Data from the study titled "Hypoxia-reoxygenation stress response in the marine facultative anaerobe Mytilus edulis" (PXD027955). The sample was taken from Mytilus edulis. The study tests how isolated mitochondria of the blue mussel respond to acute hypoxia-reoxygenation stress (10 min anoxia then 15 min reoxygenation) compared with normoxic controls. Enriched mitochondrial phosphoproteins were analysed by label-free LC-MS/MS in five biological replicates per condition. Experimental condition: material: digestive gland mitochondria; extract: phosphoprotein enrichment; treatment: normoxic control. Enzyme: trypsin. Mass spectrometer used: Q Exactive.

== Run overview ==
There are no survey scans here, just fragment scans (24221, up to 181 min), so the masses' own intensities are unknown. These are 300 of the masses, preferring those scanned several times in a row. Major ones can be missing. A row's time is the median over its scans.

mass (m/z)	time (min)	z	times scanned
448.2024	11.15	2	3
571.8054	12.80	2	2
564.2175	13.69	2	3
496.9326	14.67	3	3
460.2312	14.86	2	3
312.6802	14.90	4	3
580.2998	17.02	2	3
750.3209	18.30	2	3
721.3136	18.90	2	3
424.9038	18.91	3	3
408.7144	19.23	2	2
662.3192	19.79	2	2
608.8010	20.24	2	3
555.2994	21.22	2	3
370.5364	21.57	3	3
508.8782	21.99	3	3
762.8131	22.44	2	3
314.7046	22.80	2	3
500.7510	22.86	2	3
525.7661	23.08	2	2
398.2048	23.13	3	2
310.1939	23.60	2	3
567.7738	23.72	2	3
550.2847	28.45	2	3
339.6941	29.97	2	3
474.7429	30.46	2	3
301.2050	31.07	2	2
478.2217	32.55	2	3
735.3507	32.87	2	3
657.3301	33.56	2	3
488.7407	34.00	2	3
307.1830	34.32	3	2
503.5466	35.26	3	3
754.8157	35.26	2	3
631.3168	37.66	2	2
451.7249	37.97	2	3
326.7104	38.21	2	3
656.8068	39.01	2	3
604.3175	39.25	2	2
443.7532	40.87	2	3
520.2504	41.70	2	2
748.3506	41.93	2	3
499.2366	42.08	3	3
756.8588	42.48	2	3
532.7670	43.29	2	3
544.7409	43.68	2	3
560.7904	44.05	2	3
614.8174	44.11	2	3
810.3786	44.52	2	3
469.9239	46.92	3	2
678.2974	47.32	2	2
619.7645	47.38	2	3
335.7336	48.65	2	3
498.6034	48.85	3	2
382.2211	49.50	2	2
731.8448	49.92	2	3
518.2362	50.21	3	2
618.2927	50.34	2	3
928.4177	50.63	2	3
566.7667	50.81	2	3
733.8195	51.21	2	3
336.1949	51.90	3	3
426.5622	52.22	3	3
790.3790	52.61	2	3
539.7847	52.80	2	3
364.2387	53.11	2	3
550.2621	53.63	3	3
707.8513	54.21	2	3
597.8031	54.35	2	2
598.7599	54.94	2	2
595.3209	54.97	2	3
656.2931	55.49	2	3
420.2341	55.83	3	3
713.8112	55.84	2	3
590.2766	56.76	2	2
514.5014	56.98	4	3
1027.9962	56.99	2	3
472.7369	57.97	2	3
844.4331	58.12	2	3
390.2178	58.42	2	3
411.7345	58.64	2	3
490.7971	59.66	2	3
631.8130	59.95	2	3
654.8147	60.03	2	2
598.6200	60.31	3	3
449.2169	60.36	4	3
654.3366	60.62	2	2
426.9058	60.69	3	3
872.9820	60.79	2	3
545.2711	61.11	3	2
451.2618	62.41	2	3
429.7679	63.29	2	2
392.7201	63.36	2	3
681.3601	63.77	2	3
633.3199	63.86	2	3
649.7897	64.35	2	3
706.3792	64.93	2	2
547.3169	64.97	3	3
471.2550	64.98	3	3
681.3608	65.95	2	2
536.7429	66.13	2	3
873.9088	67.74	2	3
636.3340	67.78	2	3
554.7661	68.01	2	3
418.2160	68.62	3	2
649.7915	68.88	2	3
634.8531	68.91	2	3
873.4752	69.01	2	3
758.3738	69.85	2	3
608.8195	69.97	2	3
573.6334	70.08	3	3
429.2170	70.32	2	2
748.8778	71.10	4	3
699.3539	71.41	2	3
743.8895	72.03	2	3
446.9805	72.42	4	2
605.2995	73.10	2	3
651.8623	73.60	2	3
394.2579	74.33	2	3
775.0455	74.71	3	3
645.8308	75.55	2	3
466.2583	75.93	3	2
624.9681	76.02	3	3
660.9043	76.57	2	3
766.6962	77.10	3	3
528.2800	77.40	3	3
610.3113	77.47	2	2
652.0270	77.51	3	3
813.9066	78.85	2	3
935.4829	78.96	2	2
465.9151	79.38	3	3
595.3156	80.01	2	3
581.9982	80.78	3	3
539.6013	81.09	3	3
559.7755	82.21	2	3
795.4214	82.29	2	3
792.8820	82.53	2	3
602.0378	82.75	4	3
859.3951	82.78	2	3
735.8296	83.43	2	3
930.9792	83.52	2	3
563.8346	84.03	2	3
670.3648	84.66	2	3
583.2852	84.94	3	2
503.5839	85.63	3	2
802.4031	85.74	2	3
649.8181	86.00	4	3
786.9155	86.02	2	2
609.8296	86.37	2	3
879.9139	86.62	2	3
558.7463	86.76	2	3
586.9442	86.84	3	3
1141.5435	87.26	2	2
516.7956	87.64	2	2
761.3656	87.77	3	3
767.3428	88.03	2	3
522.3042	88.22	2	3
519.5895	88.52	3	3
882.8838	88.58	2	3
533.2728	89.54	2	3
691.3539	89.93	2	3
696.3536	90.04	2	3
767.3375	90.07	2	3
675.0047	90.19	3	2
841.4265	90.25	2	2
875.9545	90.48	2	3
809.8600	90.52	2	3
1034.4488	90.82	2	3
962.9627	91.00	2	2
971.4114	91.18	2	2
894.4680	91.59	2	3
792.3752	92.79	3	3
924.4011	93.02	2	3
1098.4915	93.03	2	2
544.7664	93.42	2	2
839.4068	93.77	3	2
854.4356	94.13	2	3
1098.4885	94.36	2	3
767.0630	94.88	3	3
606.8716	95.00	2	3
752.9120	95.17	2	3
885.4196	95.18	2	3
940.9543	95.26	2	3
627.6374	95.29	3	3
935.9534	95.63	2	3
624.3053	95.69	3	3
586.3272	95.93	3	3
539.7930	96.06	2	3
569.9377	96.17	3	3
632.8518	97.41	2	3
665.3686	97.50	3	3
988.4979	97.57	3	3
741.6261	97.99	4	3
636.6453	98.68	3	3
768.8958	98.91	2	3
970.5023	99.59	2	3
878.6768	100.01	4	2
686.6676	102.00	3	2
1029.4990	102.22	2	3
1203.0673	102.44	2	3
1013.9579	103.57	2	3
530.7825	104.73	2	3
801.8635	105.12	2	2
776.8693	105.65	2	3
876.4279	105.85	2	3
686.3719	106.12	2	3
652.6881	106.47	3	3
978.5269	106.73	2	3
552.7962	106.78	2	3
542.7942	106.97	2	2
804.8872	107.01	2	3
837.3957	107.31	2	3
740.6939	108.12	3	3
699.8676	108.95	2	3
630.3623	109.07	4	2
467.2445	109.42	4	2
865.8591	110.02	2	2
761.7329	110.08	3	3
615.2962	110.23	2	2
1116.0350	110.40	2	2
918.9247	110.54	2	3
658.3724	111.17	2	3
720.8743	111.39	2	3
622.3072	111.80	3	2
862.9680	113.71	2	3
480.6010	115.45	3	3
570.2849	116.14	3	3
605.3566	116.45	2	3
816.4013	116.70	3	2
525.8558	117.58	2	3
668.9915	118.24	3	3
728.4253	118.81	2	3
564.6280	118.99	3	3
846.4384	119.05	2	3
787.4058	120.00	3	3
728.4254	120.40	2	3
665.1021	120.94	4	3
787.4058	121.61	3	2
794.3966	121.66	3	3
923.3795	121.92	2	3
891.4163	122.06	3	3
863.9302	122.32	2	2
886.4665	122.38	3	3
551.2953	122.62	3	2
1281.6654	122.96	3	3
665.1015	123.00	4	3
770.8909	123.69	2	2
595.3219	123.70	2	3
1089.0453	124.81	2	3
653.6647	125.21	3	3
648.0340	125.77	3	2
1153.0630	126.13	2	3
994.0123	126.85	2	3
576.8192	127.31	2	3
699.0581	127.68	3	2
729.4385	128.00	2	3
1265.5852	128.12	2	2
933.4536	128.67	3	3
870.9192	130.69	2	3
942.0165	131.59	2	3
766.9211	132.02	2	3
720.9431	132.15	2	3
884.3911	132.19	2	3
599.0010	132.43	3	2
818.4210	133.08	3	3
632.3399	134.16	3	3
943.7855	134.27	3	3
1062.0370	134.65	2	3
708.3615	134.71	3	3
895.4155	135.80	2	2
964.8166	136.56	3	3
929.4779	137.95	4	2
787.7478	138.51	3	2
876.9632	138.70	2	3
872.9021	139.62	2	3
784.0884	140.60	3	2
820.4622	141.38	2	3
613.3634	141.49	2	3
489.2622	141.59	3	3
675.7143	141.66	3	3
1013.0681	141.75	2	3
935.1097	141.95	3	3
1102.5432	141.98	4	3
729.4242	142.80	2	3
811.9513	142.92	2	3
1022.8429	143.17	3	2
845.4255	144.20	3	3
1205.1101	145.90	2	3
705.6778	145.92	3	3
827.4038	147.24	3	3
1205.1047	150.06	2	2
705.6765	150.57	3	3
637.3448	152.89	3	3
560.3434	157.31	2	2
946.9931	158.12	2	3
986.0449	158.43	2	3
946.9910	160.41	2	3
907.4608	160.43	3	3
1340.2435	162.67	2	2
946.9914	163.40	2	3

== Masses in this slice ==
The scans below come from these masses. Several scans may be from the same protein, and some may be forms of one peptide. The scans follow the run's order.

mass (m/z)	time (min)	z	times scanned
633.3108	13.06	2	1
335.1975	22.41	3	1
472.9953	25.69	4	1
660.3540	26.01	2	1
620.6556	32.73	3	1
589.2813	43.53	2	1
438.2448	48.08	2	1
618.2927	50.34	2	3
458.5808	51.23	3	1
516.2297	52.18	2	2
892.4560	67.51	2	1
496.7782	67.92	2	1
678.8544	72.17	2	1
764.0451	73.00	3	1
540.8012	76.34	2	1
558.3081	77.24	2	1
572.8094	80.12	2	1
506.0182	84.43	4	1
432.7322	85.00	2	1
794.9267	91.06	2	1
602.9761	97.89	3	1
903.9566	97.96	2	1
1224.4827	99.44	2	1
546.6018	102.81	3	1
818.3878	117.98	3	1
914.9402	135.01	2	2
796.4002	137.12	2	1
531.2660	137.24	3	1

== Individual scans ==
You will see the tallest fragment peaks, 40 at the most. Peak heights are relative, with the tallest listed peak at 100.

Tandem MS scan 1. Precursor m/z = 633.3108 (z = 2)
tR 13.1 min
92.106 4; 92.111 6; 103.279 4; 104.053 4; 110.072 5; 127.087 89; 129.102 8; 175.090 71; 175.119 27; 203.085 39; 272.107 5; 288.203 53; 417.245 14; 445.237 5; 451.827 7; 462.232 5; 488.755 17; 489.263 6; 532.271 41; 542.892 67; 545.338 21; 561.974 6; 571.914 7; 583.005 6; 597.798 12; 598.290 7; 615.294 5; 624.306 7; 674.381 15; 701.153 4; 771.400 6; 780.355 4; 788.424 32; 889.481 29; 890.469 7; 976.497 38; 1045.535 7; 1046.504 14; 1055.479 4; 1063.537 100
Possible sequences:
1. AM(+15.99)SATNEKEIR, probability 0.60
2. AM(+15.99)ASTNEKEIR, probability 0.35
Two adjacent residues could be the other way round.
Protein: Oligomycin sensitivity conferral protein (MEDL_12134, A0A8S3QNZ0), if the peptide is right
Marked peaks for the leading candidate:
y1: 175.119
y2: 288.203
y3: 417.245
y4: 545.338
y5: 674.381
y6: 788.424
y7: 889.481
y7++: 445.237
y10++: 597.798
y6-NH3: 771.400
precursor-H2O++: 624.306
M immonium: 104.053

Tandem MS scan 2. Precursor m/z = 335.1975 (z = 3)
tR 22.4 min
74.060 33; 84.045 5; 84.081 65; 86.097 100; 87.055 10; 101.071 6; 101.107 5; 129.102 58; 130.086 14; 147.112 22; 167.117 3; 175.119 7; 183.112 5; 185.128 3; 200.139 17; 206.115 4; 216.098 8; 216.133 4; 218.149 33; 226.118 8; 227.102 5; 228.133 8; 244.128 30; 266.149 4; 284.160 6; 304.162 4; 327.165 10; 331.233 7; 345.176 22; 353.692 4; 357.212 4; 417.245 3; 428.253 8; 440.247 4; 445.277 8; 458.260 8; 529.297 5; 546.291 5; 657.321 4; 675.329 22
Possible sequences:
1. KDTLTNIAK, probability 0.99
Protein: Oligomycin sensitivity conferral protein (MEDL_12134, A0A8S3QNZ0)
Marked peaks:
y1: 147.112
y1++: 74.060
y2: 218.149
y3: 331.233
y4: 445.277
b2: 244.128
b3: 345.176
b4: 458.260
y1-H2O: 129.102
y1-NH3: 130.086
y2-H2O: 200.139
y4-NH3: 428.253
y5-NH3: 529.297
b2-H2O: 226.118
b2-NH3: 227.102
b3-H2O: 327.165
b4-H2O: 440.247
a1: 101.107
a2: 216.133
IA internal: 185.128
TN internal: 216.098
NI internal: 228.133
K-NH3 immonium: 84.081
L/I immonium: 86.097
N immonium: 87.055

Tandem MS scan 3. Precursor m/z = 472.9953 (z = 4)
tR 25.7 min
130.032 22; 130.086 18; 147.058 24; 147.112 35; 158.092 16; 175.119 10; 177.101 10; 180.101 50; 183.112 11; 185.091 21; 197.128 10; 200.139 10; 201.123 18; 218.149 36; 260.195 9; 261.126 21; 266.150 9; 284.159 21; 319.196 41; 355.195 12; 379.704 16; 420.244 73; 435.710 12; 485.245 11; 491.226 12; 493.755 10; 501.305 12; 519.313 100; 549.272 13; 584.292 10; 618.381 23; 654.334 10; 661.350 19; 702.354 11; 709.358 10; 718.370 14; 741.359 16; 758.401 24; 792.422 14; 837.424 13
Possible sequences:
1. IM(+15.99)SAHKGEVQC(+71.04)VVTTAK, probability 0.90
Protein: Oligomycin sensitivity conferral protein (MEDL_12134, A0A8S3QNZ0)
Marked peaks:
y1: 147.112
y2: 218.149
y3: 319.196
y4: 420.244
y5: 519.313
y6: 618.381
y7: 792.422
b2: 261.126
b8++: 435.710
b9++: 485.245
b10++: 549.272
y1-NH3: 130.086
y2-H2O: 200.139
y2-NH3: 201.123
y5-H2O: 501.305
b2-CH4SO: 197.128
b3-CH4SO: 284.159
b4-CH4SO: 355.195

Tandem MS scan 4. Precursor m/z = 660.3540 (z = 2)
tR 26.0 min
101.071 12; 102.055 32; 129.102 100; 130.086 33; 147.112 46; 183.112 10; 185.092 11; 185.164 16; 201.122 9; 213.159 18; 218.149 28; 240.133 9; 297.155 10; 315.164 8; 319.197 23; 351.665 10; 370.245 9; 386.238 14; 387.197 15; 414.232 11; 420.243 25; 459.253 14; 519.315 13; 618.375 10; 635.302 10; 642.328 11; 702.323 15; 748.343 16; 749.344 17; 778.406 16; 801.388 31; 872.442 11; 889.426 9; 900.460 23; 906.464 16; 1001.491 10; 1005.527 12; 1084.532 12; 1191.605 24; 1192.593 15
Relative to scan 3, the neutral mass is about 569.26 Da lighter. The peaks in common include that scan's y1, y2, y3, y4, y5 and y6.
Possible sequences:
1. KGEVQC(+57.02)VVTTAK, probability 0.99
Protein: Oligomycin sensitivity conferral protein (MEDL_12134, A0A8S3QNZ0)
Marked peaks:
y1: 147.112
y2: 218.149
y3: 319.197
y4: 420.243
y5: 519.315
y6: 618.375
y7: 778.406
y8: 906.464
y9: 1005.527
y11: 1191.605
b3: 315.164
b4: 414.232
b6: 702.323
b6++: 351.665
b7: 801.388
b8: 900.460
b9: 1001.491
y1-H2O: 129.102
y1-NH3: 130.086
y2-NH3: 201.122
b3-H2O: 297.155
b10-H2O: 1084.532
a4: 386.238
Q immonium: 101.071
E immonium: 102.055

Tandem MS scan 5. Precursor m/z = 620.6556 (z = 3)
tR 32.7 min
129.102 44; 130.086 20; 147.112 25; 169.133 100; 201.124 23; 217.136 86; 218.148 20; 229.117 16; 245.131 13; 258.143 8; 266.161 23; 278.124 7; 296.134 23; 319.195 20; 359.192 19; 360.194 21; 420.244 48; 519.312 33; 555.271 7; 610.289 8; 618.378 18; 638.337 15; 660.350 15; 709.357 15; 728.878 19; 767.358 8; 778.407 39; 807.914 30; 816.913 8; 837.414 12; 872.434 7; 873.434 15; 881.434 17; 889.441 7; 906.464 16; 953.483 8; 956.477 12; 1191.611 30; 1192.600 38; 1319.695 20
Possible sequences:
1. IMSAHKGEVQC(+57.02)VVTTAK isolated at M+1, probability 0.99
Protein: Oligomycin sensitivity conferral protein (MEDL_12134, A0A8S3QNZ0)
Marked peaks:
y1: 147.112
y2: 218.148
y3: 319.195
y4: 420.244
y5: 519.312
y6: 618.378
y7: 778.407
y8: 906.464
y11: 1191.611
y12: 1319.695
y12++: 660.350
y13++: 728.878
y15++: 807.914
y16++: 873.434
b2: 245.131
b9: 953.483
y1-H2O: 129.102
y1-NH3: 130.086
y2-NH3: 201.124
y8-NH3: 889.441
a2: 217.136
EV internal: 229.117
HK internal: 266.161
SAH-H2O internal: 278.124
SAH internal: 296.134

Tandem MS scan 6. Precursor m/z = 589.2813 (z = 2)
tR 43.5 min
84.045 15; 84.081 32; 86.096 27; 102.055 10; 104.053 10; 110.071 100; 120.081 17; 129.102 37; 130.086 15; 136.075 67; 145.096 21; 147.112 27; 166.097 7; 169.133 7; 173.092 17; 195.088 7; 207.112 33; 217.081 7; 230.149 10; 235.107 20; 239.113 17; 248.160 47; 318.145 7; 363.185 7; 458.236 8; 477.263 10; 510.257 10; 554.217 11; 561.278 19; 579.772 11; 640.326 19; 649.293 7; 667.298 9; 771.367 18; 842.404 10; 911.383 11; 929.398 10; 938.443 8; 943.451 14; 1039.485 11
Possible sequences:
1. YATAMYSAATK, probability 0.99
Protein: Oligomycin sensitivity conferral protein (MEDL_12134, A0A8S3QNZ0)
Marked peaks:
y1: 147.112
y2: 248.160
y5: 477.263
y6: 640.326
y7: 771.367
y8: 842.404
y9: 943.451
b2: 235.107
y1-H2O: 129.102
y1-NH3: 130.086
y2-H2O: 230.149
b3-H2O: 318.145
a2: 207.112
AT-CO internal: 145.096
AT internal: 173.092
K-NH3 immonium: 84.081
M immonium: 104.053
Y immonium: 136.075
Likely also present: HTEGEIFDTK [z=2] - b2 239.113, y3 363.185, y4 510.257, b5 554.217, b6 667.298, b8 929.398, y8 938.443, y9 1039.485

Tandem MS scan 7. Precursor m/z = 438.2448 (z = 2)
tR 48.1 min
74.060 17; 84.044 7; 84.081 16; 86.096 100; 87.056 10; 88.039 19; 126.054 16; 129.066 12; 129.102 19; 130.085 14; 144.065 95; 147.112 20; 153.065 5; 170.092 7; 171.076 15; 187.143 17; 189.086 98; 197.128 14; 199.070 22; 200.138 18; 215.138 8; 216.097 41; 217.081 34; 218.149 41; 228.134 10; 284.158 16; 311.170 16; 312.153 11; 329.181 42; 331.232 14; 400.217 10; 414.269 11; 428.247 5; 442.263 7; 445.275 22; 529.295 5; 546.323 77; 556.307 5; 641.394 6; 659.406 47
Compared with scan 2, this peptide measures about 128.10 Da lighter. Recurring here: scan 2's y1, y2, y3 and y4. Moved by the same mass: scan 2's b3 to 217.081 (b2 here).
Possible sequences:
1. DTLTNIAK, probability 0.99
Protein: Oligomycin sensitivity conferral protein (MEDL_12134, A0A8S3QNZ0)
Marked peaks:
y1: 147.112
y2: 218.149
y3: 331.232
y4: 445.275
y5: 546.323
y6: 659.406
b2: 217.081
y1-H2O: 129.102
y1-NH3: 130.085
y2-H2O: 200.138
y4-NH3: 428.247
y5-NH3: 529.295
y6-H2O: 641.394
b2-H2O: 199.070
b3-H2O: 312.153
a1: 88.039
a2: 189.086
TL-CO internal: 187.143
TL-H2O internal: 197.128
TL internal: 215.138
TN internal: 216.097
NI internal: 228.134
LTN-H2O internal: 311.170
LTN internal: 329.181
TNIA internal: 400.217
LTNI internal: 442.263
T immonium: 74.060
K-NH3 immonium: 84.081
L/I immonium: 86.096
N immonium: 87.056

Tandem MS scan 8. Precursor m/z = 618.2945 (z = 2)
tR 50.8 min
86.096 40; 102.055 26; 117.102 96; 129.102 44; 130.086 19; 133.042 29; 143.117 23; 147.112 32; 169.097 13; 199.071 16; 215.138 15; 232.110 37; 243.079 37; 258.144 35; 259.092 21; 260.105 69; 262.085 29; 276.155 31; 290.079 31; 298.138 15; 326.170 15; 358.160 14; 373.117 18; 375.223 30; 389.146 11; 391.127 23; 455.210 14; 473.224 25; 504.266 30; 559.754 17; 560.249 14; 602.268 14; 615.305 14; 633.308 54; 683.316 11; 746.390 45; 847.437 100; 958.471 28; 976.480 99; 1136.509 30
Possible sequences: unidentified

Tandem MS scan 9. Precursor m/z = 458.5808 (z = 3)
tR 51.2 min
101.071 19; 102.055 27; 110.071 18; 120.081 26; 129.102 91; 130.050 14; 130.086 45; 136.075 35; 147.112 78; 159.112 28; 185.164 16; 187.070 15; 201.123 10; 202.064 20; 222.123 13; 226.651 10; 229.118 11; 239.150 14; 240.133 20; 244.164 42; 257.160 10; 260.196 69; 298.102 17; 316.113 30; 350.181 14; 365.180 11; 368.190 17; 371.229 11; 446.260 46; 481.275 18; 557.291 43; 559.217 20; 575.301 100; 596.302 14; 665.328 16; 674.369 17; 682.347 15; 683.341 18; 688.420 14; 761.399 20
Possible sequences:
1. QKQLDSVEGELK, probability 0.99
Protein: Oligomycin sensitivity conferral protein (MEDL_12134, A0A8S3QNZ0)
Marked peaks:
y1: 147.112
y2: 260.196
y4: 446.260
y5: 575.301
y6: 674.369
y7: 761.399
b2: 257.160
y1-H2O: 129.102
y1-NH3: 130.086
y3-H2O: 371.229
y5-H2O: 557.291
b2-H2O: 239.150
b2-NH3: 240.133
b2-H2O++: 120.081
b3-NH3: 368.190
b4-NH3: 481.275
b5-NH3: 596.302
b6-H2O: 682.347
a1: 101.071
EG internal: 187.070
LD-CO internal: 201.123
LD internal: 229.118
EGE-H2O internal: 298.102
EGE internal: 316.113
E immonium: 102.055

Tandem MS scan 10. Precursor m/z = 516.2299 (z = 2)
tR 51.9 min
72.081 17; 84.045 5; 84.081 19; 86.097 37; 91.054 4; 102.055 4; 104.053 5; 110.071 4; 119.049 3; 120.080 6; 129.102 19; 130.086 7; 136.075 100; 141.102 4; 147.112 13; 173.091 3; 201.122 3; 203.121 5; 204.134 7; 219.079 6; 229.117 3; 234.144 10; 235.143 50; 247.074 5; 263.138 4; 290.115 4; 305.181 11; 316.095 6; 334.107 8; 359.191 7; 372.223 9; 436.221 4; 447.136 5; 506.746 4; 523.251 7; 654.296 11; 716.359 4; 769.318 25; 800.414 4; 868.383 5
Possible sequences:
1. YVDMSMASK, probability 0.99
Protein: Oligomycin sensitivity conferral protein (MEDL_12134, A0A8S3QNZ0)
Marked peaks:
y1: 147.112
y2: 234.144
y3: 305.181
y4: 436.221
y5: 523.251
y6: 654.296
y7: 769.318
y8: 868.383
b2: 263.138
y1-H2O: 129.102
y1-NH3: 130.086
a2: 235.143
MS internal: 219.079
DM internal: 247.074
SMA internal: 290.115
DMS-H2O internal: 316.095
DMS internal: 334.107
V immonium: 72.081
K-NH3 immonium: 84.081
M immonium: 104.053
Y immonium: 136.075

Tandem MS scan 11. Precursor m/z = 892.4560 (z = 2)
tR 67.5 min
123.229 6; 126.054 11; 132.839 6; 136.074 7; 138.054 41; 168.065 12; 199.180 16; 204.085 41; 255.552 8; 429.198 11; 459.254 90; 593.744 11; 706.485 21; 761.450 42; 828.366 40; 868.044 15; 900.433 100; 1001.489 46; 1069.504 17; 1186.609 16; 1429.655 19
Possible sequences:
1. LIQDEALTPQTDPNTK, probability 0.90
Protein: CSAD (MEDL_24586, A0A8S3RQ79)
Marked peaks:
y4: 459.254
y8: 900.433
y9: 1001.489
y13: 1429.655
a2: 199.180
DEAL internal: 429.198

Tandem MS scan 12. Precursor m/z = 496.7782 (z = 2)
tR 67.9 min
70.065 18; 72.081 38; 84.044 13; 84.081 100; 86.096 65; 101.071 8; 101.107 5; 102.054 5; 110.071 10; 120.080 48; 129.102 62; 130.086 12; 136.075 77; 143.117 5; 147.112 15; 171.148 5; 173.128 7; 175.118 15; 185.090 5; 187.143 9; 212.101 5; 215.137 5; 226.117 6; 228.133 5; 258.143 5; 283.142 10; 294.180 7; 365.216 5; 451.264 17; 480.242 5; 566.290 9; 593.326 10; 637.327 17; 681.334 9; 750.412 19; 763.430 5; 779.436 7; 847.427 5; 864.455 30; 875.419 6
Possible sequences:
1. KNLADYLR, probability 0.99
Protein: Proteasome subunit beta (MEDL_53670, A0A8S3UC60)
Marked peaks:
y1: 175.118
y3: 451.264
y4: 566.290
y5: 637.327
y6: 750.412
y7: 864.455
y7-NH3: 847.427
b2-NH3: 226.117
a1: 101.107
K-NH3 immonium: 84.081
L/I immonium: 86.096
Y immonium: 136.075

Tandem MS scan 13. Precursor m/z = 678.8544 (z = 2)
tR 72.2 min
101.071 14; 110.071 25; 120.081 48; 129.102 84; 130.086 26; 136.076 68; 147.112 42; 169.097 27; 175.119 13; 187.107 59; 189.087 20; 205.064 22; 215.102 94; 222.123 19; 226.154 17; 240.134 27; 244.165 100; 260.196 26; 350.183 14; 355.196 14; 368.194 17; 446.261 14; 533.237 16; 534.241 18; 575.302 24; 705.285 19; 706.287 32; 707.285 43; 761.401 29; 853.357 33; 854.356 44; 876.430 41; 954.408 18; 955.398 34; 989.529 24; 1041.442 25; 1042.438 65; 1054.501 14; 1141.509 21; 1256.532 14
Compared with scan 9, the neutral mass is about 17.03 Da lighter. Shared peaks include scan 9's y1, y2, y4, y5 and y7. Moved by the same mass: that scan's b2 to 240.134.
Possible sequences:
1. (-17.03)-QKQLDSVEGELK, probability 0.99
Protein: Oligomycin sensitivity conferral protein (MEDL_12134, A0A8S3QNZ0)
Marked peaks:
y1: 147.112
y2: 260.196
y4: 446.261
y5: 575.302
y7: 761.401
y8: 876.430
b2: 240.134
b3: 368.194
y1-H2O: 129.102
y1-NH3: 130.086
b2-H2O: 222.123
b3-H2O: 350.183
Q immonium: 101.071

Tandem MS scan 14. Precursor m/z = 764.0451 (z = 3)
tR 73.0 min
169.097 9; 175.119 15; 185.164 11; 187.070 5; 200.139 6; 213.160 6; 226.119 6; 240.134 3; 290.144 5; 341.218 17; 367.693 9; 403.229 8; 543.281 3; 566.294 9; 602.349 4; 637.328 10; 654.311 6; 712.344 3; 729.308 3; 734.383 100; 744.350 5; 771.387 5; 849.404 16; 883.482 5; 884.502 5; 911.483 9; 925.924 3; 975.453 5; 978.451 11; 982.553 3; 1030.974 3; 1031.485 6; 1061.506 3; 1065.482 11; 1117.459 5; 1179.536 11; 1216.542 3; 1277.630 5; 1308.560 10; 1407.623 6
Possible sequences:
1. VLQVGEKEVENSEDPAYIDR, probability 0.99
Protein: Vinculin (MEDL_36897, A0A8S3SQS6)
Marked peaks:
y1: 175.119
y2: 290.144
y3: 403.229
y4: 566.294
y5: 637.328
y6: 734.383
y6++: 367.693
y7: 849.404
y8: 978.451
y9: 1065.482
y10: 1179.536
y11: 1308.560
y12: 1407.623
y16++: 925.924
y17++: 975.453
b2: 213.160
b3: 341.218
b8: 883.482
b9: 982.553
y18-NH3++: 1030.974
b13-H2O++: 712.344
a2: 185.164
PA internal: 169.097
GE internal: 187.070
y18-NH3++ iso1: 1031.485

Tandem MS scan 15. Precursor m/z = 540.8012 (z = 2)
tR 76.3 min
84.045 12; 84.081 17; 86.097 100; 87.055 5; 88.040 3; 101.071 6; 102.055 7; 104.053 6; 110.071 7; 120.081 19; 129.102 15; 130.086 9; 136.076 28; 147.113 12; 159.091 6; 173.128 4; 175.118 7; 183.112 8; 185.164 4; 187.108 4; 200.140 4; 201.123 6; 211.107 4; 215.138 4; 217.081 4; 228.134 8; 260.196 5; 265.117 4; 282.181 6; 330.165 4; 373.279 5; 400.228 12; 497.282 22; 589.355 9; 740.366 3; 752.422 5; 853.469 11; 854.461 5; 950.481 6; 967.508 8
Possible sequences:
1. INTYTN(+0.98)LIK, probability 0.98
Protein: Oligomycin sensitivity conferral protein (MEDL_12134, A0A8S3QNZ0)
Marked peaks:
y1: 147.113
y2: 260.196
y3: 373.279
y5: 589.355
y6: 752.422
y7: 853.469
y8: 967.508
b2: 228.134
y1-H2O: 129.102
y1-NH3: 130.086
y8-NH3: 950.481
b2-NH3: 211.107
a2: 200.140
TN(+0.98) internal: 217.081
TY internal: 265.117
TN(+0.98)L internal: 330.165
K-NH3 immonium: 84.081
L/I immonium: 86.097
N immonium: 87.055
Y immonium: 136.076

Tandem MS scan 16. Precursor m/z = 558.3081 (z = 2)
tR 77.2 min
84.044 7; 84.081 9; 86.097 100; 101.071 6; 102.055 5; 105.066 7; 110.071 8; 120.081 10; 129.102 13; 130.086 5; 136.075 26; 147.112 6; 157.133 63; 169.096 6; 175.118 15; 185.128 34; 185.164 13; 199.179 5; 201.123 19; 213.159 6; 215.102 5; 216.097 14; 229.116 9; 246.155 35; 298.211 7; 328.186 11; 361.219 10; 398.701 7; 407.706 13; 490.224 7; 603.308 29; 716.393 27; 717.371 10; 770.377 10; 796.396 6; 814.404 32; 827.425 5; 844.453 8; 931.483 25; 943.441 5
Possible sequences:
1. ALSQILEDAR, probability 0.99
Protein: Vinculin (MEDL_36897, A0A8S3SQS6)
Marked peaks:
y1: 175.118
y2: 246.155
y4: 490.224
y5: 603.308
y6: 716.393
y7: 844.453
y8: 931.483
b2: 185.128
y7-NH3: 827.425
a2: 157.133
LS internal: 201.123
SQ internal: 216.097
E-H2O immonium: 84.044
L/I immonium: 86.097
Q immonium: 101.071
E immonium: 102.055

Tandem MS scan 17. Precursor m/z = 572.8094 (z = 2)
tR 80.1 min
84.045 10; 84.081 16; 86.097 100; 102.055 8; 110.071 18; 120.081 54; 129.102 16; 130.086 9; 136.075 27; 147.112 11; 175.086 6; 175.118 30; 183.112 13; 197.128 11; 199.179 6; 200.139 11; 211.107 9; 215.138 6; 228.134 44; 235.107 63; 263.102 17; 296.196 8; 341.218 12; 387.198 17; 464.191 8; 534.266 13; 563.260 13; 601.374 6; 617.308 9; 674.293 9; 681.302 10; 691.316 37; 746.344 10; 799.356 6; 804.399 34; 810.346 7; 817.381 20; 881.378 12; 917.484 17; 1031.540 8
Possible sequences:
1. LNLLQVC(+57.02)ER, probability 0.99
Protein: Vinculin (MEDL_36897, A0A8S3SQS6)
Marked peaks:
y1: 175.118
y3: 464.191
y4: 563.260
y5: 691.316
y6: 804.399
y7: 917.484
b2: 228.134
b3: 341.218
y5-NH3: 674.293
b2-NH3: 211.107
a2: 200.139
E-H2O immonium: 84.045
L/I immonium: 86.097
E immonium: 102.055

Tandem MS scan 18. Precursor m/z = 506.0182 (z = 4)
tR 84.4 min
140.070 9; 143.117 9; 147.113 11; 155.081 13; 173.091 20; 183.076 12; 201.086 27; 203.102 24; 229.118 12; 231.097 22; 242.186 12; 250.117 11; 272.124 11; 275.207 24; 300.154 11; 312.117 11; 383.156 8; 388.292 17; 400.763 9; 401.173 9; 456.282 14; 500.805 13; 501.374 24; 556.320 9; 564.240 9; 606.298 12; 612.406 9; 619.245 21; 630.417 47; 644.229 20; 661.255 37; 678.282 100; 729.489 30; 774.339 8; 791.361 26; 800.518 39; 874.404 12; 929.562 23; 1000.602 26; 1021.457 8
Possible sequences:
1. NYREDITEAEAVELLKK, probability 0.99
Protein: Proteasome subunit beta (MEDL_53670, A0A8S3UC60)
Marked peaks:
y1: 147.113
y2: 275.207
y3: 388.292
y4: 501.374
y5: 630.417
y6: 729.489
y7: 800.518
y7++: 400.763
y8: 929.562
y9: 1000.602
y9++: 500.805
b5: 678.282
b6: 791.361
b8: 1021.457
y5-H2O: 612.406
y8-H2O++: 456.282
y10-H2O++: 556.320
b5-NH3: 661.255
b6-NH3: 774.339
b7-H2O: 874.404
a2: 250.117
EA-CO internal: 173.091
EA-H2O internal: 183.076
EA internal: 201.086
TE-CO internal: 203.102
DI internal: 229.118
TE internal: 231.097
LK internal: 242.186
AEA internal: 272.124
EAV internal: 300.154
RED internal: 401.173
YRED internal: 564.240

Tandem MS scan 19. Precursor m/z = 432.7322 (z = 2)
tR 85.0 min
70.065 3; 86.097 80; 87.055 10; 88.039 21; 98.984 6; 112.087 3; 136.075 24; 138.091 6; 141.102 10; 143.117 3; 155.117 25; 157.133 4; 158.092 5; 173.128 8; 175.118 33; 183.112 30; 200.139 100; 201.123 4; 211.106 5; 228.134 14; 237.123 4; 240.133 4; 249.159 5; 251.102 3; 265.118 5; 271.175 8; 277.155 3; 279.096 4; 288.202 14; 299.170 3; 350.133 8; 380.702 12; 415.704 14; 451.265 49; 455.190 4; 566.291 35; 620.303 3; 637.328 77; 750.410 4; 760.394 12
Relative to scan 12, this peptide measures about 128.09 Da lighter. Shared peaks include that scan's y1, y3, y4, y5 and y6.
Possible sequences:
1. NLADYLR, probability 0.99
Protein: Proteasome subunit beta (MEDL_53670, A0A8S3UC60)
Marked peaks:
y1: 175.118
y2: 288.202
y3: 451.265
y4: 566.291
y5: 637.328
y6: 750.410
b2: 228.134
b3: 299.170
y1-NH3: 158.092
y5-NH3: 620.303
b2-NH3: 211.106
a1: 87.055
a2: 200.139
a3: 271.175
YL-CO internal: 249.159
DY-CO internal: 251.102
YL internal: 277.155
DY internal: 279.096
ADY internal: 350.133
L/I immonium: 86.097
D immonium: 88.039
R-NH3 immonium: 112.087
Y immonium: 136.075

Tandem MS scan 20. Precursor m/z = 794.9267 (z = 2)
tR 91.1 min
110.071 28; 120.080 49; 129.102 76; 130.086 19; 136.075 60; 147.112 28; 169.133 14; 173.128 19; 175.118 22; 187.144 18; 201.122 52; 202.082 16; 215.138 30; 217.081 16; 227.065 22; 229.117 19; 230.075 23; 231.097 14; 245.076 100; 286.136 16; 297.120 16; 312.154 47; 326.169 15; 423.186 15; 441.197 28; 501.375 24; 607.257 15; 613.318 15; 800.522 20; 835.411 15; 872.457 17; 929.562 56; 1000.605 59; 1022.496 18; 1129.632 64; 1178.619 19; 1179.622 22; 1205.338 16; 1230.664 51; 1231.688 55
Possible sequences:
1. EDITEAEAVELLKK isolated at M+1, probability 0.99
Protein: Proteasome subunit beta (MEDL_53670, A0A8S3UC60)
Marked peaks:
y1: 147.112
y4: 501.375
y7: 800.522
y8: 929.562
y9: 1000.605
b2: 245.076
y1-H2O: 129.102
y1-NH3: 130.086
b2-H2O: 227.065
b4-H2O: 441.197
a2: 217.081

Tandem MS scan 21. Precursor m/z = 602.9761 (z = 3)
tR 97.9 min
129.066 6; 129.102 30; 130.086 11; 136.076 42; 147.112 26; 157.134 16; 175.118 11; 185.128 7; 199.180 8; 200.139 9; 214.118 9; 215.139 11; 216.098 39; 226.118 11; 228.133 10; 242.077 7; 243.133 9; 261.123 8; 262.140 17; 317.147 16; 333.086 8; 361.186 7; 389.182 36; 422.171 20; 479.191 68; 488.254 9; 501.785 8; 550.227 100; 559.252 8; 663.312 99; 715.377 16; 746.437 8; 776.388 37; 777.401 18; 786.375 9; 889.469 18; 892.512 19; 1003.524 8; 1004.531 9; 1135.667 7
Possible sequences:
1. SQTPYQVNLLLAGC(+57.02)DK, probability 0.99
Protein: Proteasome subunit beta (MEDL_53670, A0A8S3UC60)
Marked peaks:
y1: 147.112
y2: 262.140
y3: 422.171
y4: 479.191
y5: 550.227
y6: 663.312
y7: 776.388
y9: 1003.524
b2: 216.098
b3: 317.147
y1-H2O: 129.102
y1-NH3: 130.086
b5-H2O: 559.252
b7-H2O: 786.375
AG internal: 129.066
LA-CO internal: 157.134
LA internal: 185.128
QV-CO internal: 200.139
VN internal: 214.118
QV internal: 228.133
PY internal: 261.123
GC(+57.02)D internal: 333.086
PYQ internal: 389.182
PYQVNL internal: 715.377
Y immonium: 136.076
y9 iso1: 1004.531

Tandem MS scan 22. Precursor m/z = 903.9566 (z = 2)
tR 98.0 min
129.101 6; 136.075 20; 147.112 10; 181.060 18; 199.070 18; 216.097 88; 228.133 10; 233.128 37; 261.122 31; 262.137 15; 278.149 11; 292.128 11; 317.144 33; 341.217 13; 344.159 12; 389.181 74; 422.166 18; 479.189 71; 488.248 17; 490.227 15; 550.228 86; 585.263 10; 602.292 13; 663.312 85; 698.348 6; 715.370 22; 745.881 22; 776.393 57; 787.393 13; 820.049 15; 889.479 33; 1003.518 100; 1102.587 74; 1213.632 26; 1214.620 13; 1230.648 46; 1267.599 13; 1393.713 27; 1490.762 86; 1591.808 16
The same neutral mass as scan 21, in a different charge state and at about the same time. Shared peaks include that scan's y1, y2, y3, y4, y5, y6, y7 and y9.
Possible sequences:
1. SQTPYQVNLLLAGC(+57.02)DK, probability 0.99
Protein: Proteasome subunit beta (MEDL_53670, A0A8S3UC60)
Marked peaks:
y1: 147.112
y2: 262.137
y3: 422.166
y4: 479.189
y5: 550.228
y6: 663.312
y7: 776.393
y8: 889.479
y9: 1003.518
y10: 1102.587
y11: 1230.648
y12: 1393.713
y13: 1490.762
y13++: 745.881
y14: 1591.808
b2: 216.097
b3: 317.144
y1-H2O: 129.101
y11-NH3: 1213.632
y14-H2O++: 787.393
b2-NH3: 199.070
QV internal: 228.133
PY-CO internal: 233.128
PY internal: 261.122
YQ internal: 292.128
NLL internal: 341.217
PYQ internal: 389.181
PYQV internal: 488.248
QTPY internal: 490.227
PYQVN internal: 602.292
PYQVNL internal: 715.370
Y immonium: 136.075

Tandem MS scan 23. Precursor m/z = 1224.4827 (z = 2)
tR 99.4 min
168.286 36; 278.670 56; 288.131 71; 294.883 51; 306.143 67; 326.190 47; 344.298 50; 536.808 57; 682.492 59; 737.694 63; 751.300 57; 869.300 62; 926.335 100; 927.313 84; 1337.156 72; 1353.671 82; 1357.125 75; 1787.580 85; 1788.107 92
Possible sequences:
1. C(+57.02)YGKC(+57.02)PC(+57.02)GGHDC(+57.02)SRC(+57.02)PYWK, probability 0.30
Protein: Kazal-like domain-containing protein (MEDL_53038, A0A8S3U4E3), if the peptide is right
Marked peaks:
b7: 926.335

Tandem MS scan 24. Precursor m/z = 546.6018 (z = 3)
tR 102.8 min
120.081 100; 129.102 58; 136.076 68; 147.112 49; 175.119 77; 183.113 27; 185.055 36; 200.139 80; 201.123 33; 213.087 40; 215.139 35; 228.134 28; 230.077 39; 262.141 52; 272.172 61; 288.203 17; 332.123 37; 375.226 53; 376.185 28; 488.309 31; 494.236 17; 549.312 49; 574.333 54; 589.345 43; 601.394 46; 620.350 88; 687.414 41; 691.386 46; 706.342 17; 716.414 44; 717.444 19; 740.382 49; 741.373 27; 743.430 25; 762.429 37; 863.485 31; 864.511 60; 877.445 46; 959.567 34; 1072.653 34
Possible sequences:
1. NGYELSPDAAANFIR, probability 0.99
Protein: Proteasome subunit beta (MEDL_53670, A0A8S3UC60)
Marked peaks:
y1: 175.119
y2: 288.203
y4: 549.312
y5: 620.350
y6: 691.386
y7: 762.429
y8: 877.445
F immonium: 120.081
Y immonium: 136.076
Likely also present: DNFDLIIDK [z=2] - y1 147.112, b2 230.077, y2 262.141, y3 375.226, y4 488.309, y5 601.394, y6 716.414, y7 863.485

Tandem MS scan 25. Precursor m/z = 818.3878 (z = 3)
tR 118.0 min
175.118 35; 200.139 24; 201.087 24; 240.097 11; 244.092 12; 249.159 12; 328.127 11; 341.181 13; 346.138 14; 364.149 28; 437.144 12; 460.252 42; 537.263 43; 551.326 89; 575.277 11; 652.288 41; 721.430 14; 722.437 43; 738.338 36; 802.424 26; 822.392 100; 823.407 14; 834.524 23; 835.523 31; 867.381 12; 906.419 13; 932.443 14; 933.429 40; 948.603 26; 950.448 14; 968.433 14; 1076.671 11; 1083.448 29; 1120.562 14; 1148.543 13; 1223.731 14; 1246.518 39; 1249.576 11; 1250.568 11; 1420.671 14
Possible sequences:
1. AEYLFQPDKLYDTEYDIGDR isolated at M+2, probability 0.98
Protein: CSAD (MEDL_24586, A0A8S3RQ79)
Marked peaks:
y1: 175.118
y4: 460.252
y5: 575.277
y6: 738.338
y7: 867.381
y8: 968.433
y9: 1083.448
y10: 1246.518
b2: 201.087
b3: 364.149
b3-H2O: 346.138
PDK internal: 341.181

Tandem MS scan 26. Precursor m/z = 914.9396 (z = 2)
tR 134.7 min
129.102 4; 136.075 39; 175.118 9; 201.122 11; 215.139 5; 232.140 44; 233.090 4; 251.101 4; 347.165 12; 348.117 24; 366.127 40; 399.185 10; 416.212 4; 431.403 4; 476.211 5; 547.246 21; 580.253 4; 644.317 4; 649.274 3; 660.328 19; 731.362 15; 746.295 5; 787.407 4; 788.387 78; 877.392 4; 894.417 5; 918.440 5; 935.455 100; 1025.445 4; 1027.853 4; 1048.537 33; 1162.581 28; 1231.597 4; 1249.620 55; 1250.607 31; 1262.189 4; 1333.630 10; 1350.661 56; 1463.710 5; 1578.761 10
Possible sequences:
1. YSDLTSNLFGALAEN(+0.98)GR, probability 0.99
Protein: Oligomycin sensitivity conferral protein (MEDL_12134, A0A8S3QNZ0)
Marked peaks:
y1: 175.118
y2: 232.140
y3: 347.165
y4: 476.211
y5: 547.246
y6: 660.328
y7: 731.362
y8: 788.387
y9: 935.455
y10: 1048.537
y11: 1162.581
y12: 1249.620
y13: 1350.661
y15: 1578.761
b2: 251.101
b3: 366.127
b5: 580.253
b8: 894.417
y12-H2O: 1231.597
y13-NH3: 1333.630
b2-H2O: 233.090
b3-H2O: 348.117
b6-H2O: 649.274
b8-NH3: 877.392
LT internal: 215.139
LTSN internal: 416.212
Y immonium: 136.075

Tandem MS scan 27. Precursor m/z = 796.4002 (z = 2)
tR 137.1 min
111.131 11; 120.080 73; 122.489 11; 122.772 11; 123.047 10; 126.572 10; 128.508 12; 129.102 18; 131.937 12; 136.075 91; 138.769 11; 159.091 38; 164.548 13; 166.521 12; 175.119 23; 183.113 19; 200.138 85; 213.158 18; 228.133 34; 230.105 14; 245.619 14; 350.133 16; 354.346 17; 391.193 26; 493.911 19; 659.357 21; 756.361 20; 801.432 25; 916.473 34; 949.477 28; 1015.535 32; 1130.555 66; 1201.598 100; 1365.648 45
Possible sequences:
1. NLYADVDAAWNALR, probability 0.99
Protein: Protein ABHD13 (MEDL_51481, A0A8S3U7F4)
Marked peaks:
y1: 175.119
y5: 659.357
y7: 801.432
y8: 916.473
y9: 1015.535
y10: 1130.555
y11: 1201.598
b2: 228.133
b3: 391.193
a2: 200.138
YAD internal: 350.133
Y immonium: 136.075
W immonium: 159.091

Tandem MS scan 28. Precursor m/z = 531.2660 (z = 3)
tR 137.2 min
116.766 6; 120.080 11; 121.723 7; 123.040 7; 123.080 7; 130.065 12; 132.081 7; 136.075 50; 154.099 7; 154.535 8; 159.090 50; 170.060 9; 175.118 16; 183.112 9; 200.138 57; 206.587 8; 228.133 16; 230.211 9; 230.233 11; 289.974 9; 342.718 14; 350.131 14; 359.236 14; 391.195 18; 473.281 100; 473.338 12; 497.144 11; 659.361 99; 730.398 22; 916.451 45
The same neutral mass as scan 27, in a different charge state and at about the same time. Recurring here: that scan's b2, b3, y1 and y5.
Possible sequences:
1. NLYADVDAAWNALR, probability 0.99
Protein: Protein ABHD13 (MEDL_51481, A0A8S3U7F4)
Marked peaks:
y1: 175.118
y3: 359.236
y4: 473.281
y5: 659.361
y6: 730.398
y8: 916.451
b2: 228.133
b3: 391.195
a2: 200.138
YAD internal: 350.131
Y immonium: 136.075
W immonium: 159.090

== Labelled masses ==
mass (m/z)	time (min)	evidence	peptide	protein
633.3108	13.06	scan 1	AM(+15.99)SATNEKEIR (uncertain)	Oligomycin sensitivity conferral protein (A0A8S3QNZ0), if the peptide is right
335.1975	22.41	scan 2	KDTLTNIAK	Oligomycin sensitivity conferral protein (A0A8S3QNZ0)
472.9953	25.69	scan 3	IM(+15.99)SAHKGEVQC(+71.04)VVTTAK	Oligomycin sensitivity conferral protein (A0A8S3QNZ0)
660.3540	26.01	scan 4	KGEVQC(+57.02)VVTTAK	Oligomycin sensitivity conferral protein (A0A8S3QNZ0)
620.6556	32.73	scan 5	IMSAHKGEVQC(+57.02)VVTTAK isolated at M+1	Oligomycin sensitivity conferral protein (A0A8S3QNZ0)
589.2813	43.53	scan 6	YATAMYSAATK	Oligomycin sensitivity conferral protein (A0A8S3QNZ0)
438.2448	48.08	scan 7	DTLTNIAK	Oligomycin sensitivity conferral protein (A0A8S3QNZ0)
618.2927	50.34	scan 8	unknown	-
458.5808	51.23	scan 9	QKQLDSVEGELK	Oligomycin sensitivity conferral protein (A0A8S3QNZ0)
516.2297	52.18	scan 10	YVDMSMASK	Oligomycin sensitivity conferral protein (A0A8S3QNZ0)
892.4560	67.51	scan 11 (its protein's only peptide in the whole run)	LIQDEALTPQTDPNTK	CSAD (A0A8S3RQ79) (rests on one peptide)
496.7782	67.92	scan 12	KNLADYLR	Proteasome subunit beta (A0A8S3UC60)
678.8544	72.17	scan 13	(-17.03)-QKQLDSVEGELK	Oligomycin sensitivity conferral protein (A0A8S3QNZ0)
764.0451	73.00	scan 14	VLQVGEKEVENSEDPAYIDR	Vinculin (A0A8S3SQS6)
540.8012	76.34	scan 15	INTYTN(+0.98)LIK	Oligomycin sensitivity conferral protein (A0A8S3QNZ0)
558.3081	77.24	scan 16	ALSQILEDAR	Vinculin (A0A8S3SQS6)
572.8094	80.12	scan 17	LNLLQVC(+57.02)ER	Vinculin (A0A8S3SQS6)
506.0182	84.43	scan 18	NYREDITEAEAVELLKK	Proteasome subunit beta (A0A8S3UC60)
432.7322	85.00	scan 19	NLADYLR	Proteasome subunit beta (A0A8S3UC60)
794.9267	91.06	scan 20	EDITEAEAVELLKK isolated at M+1	Proteasome subunit beta (A0A8S3UC60)
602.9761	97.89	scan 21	SQTPYQVNLLLAGC(+57.02)DK	Proteasome subunit beta (A0A8S3UC60)
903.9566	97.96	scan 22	SQTPYQVNLLLAGC(+57.02)DK	Proteasome subunit beta (A0A8S3UC60)
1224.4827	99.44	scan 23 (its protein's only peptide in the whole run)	C(+57.02)YGKC(+57.02)PC(+57.02)GGHDC(+57.02)SRC(+57.02)PYWK (only a guess)	Kazal-like domain-containing protein (A0A8S3U4E3), if the peptide is right (rests on one peptide)
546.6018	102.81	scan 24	NGYELSPDAAANFIR	Proteasome subunit beta (A0A8S3UC60)
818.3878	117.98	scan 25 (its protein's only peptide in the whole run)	AEYLFQPDKLYDTEYDIGDR isolated at M+2	CSAD (A0A8S3RQ79) (rests on one peptide)
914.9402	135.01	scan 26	YSDLTSNLFGALAEN(+0.98)GR	Oligomycin sensitivity conferral protein (A0A8S3QNZ0)
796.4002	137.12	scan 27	NLYADVDAAWNALR	Protein ABHD13 (A0A8S3U7F4)
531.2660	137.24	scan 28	NLYADVDAAWNALR	Protein ABHD13 (A0A8S3U7F4)

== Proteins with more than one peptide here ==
- Scans 2, 3, 4, 5, 6, 7, 9, 10, 13, 15 and 26: 9 peptides of Oligomycin sensitivity conferral protein (MEDL_12134, A0A8S3QNZ0). These scans cover residues 36-58, 85-93, 97-113, 127-143 and 189-206 of its 209 residues. Scan 1 may belong here too.
- Scans 11 and 25: 2 peptides of CSAD (MEDL_24586, A0A8S3RQ79). These scans cover residues 31-46 and 336-355 of its 499 residues.
- Scans 12, 18, 19, 20, 21, 22 and 24: 6 peptides of Proteasome subunit beta (MEDL_53670, A0A8S3UC60). These scans cover residues 71-109 and 146-162 of its 201 residues.
- Scans 14, 16 and 17: 3 peptides of Vinculin (MEDL_36897, A0A8S3SQS6). These scans cover residues 33-42, 393-412 and 608-616 of its 709 residues.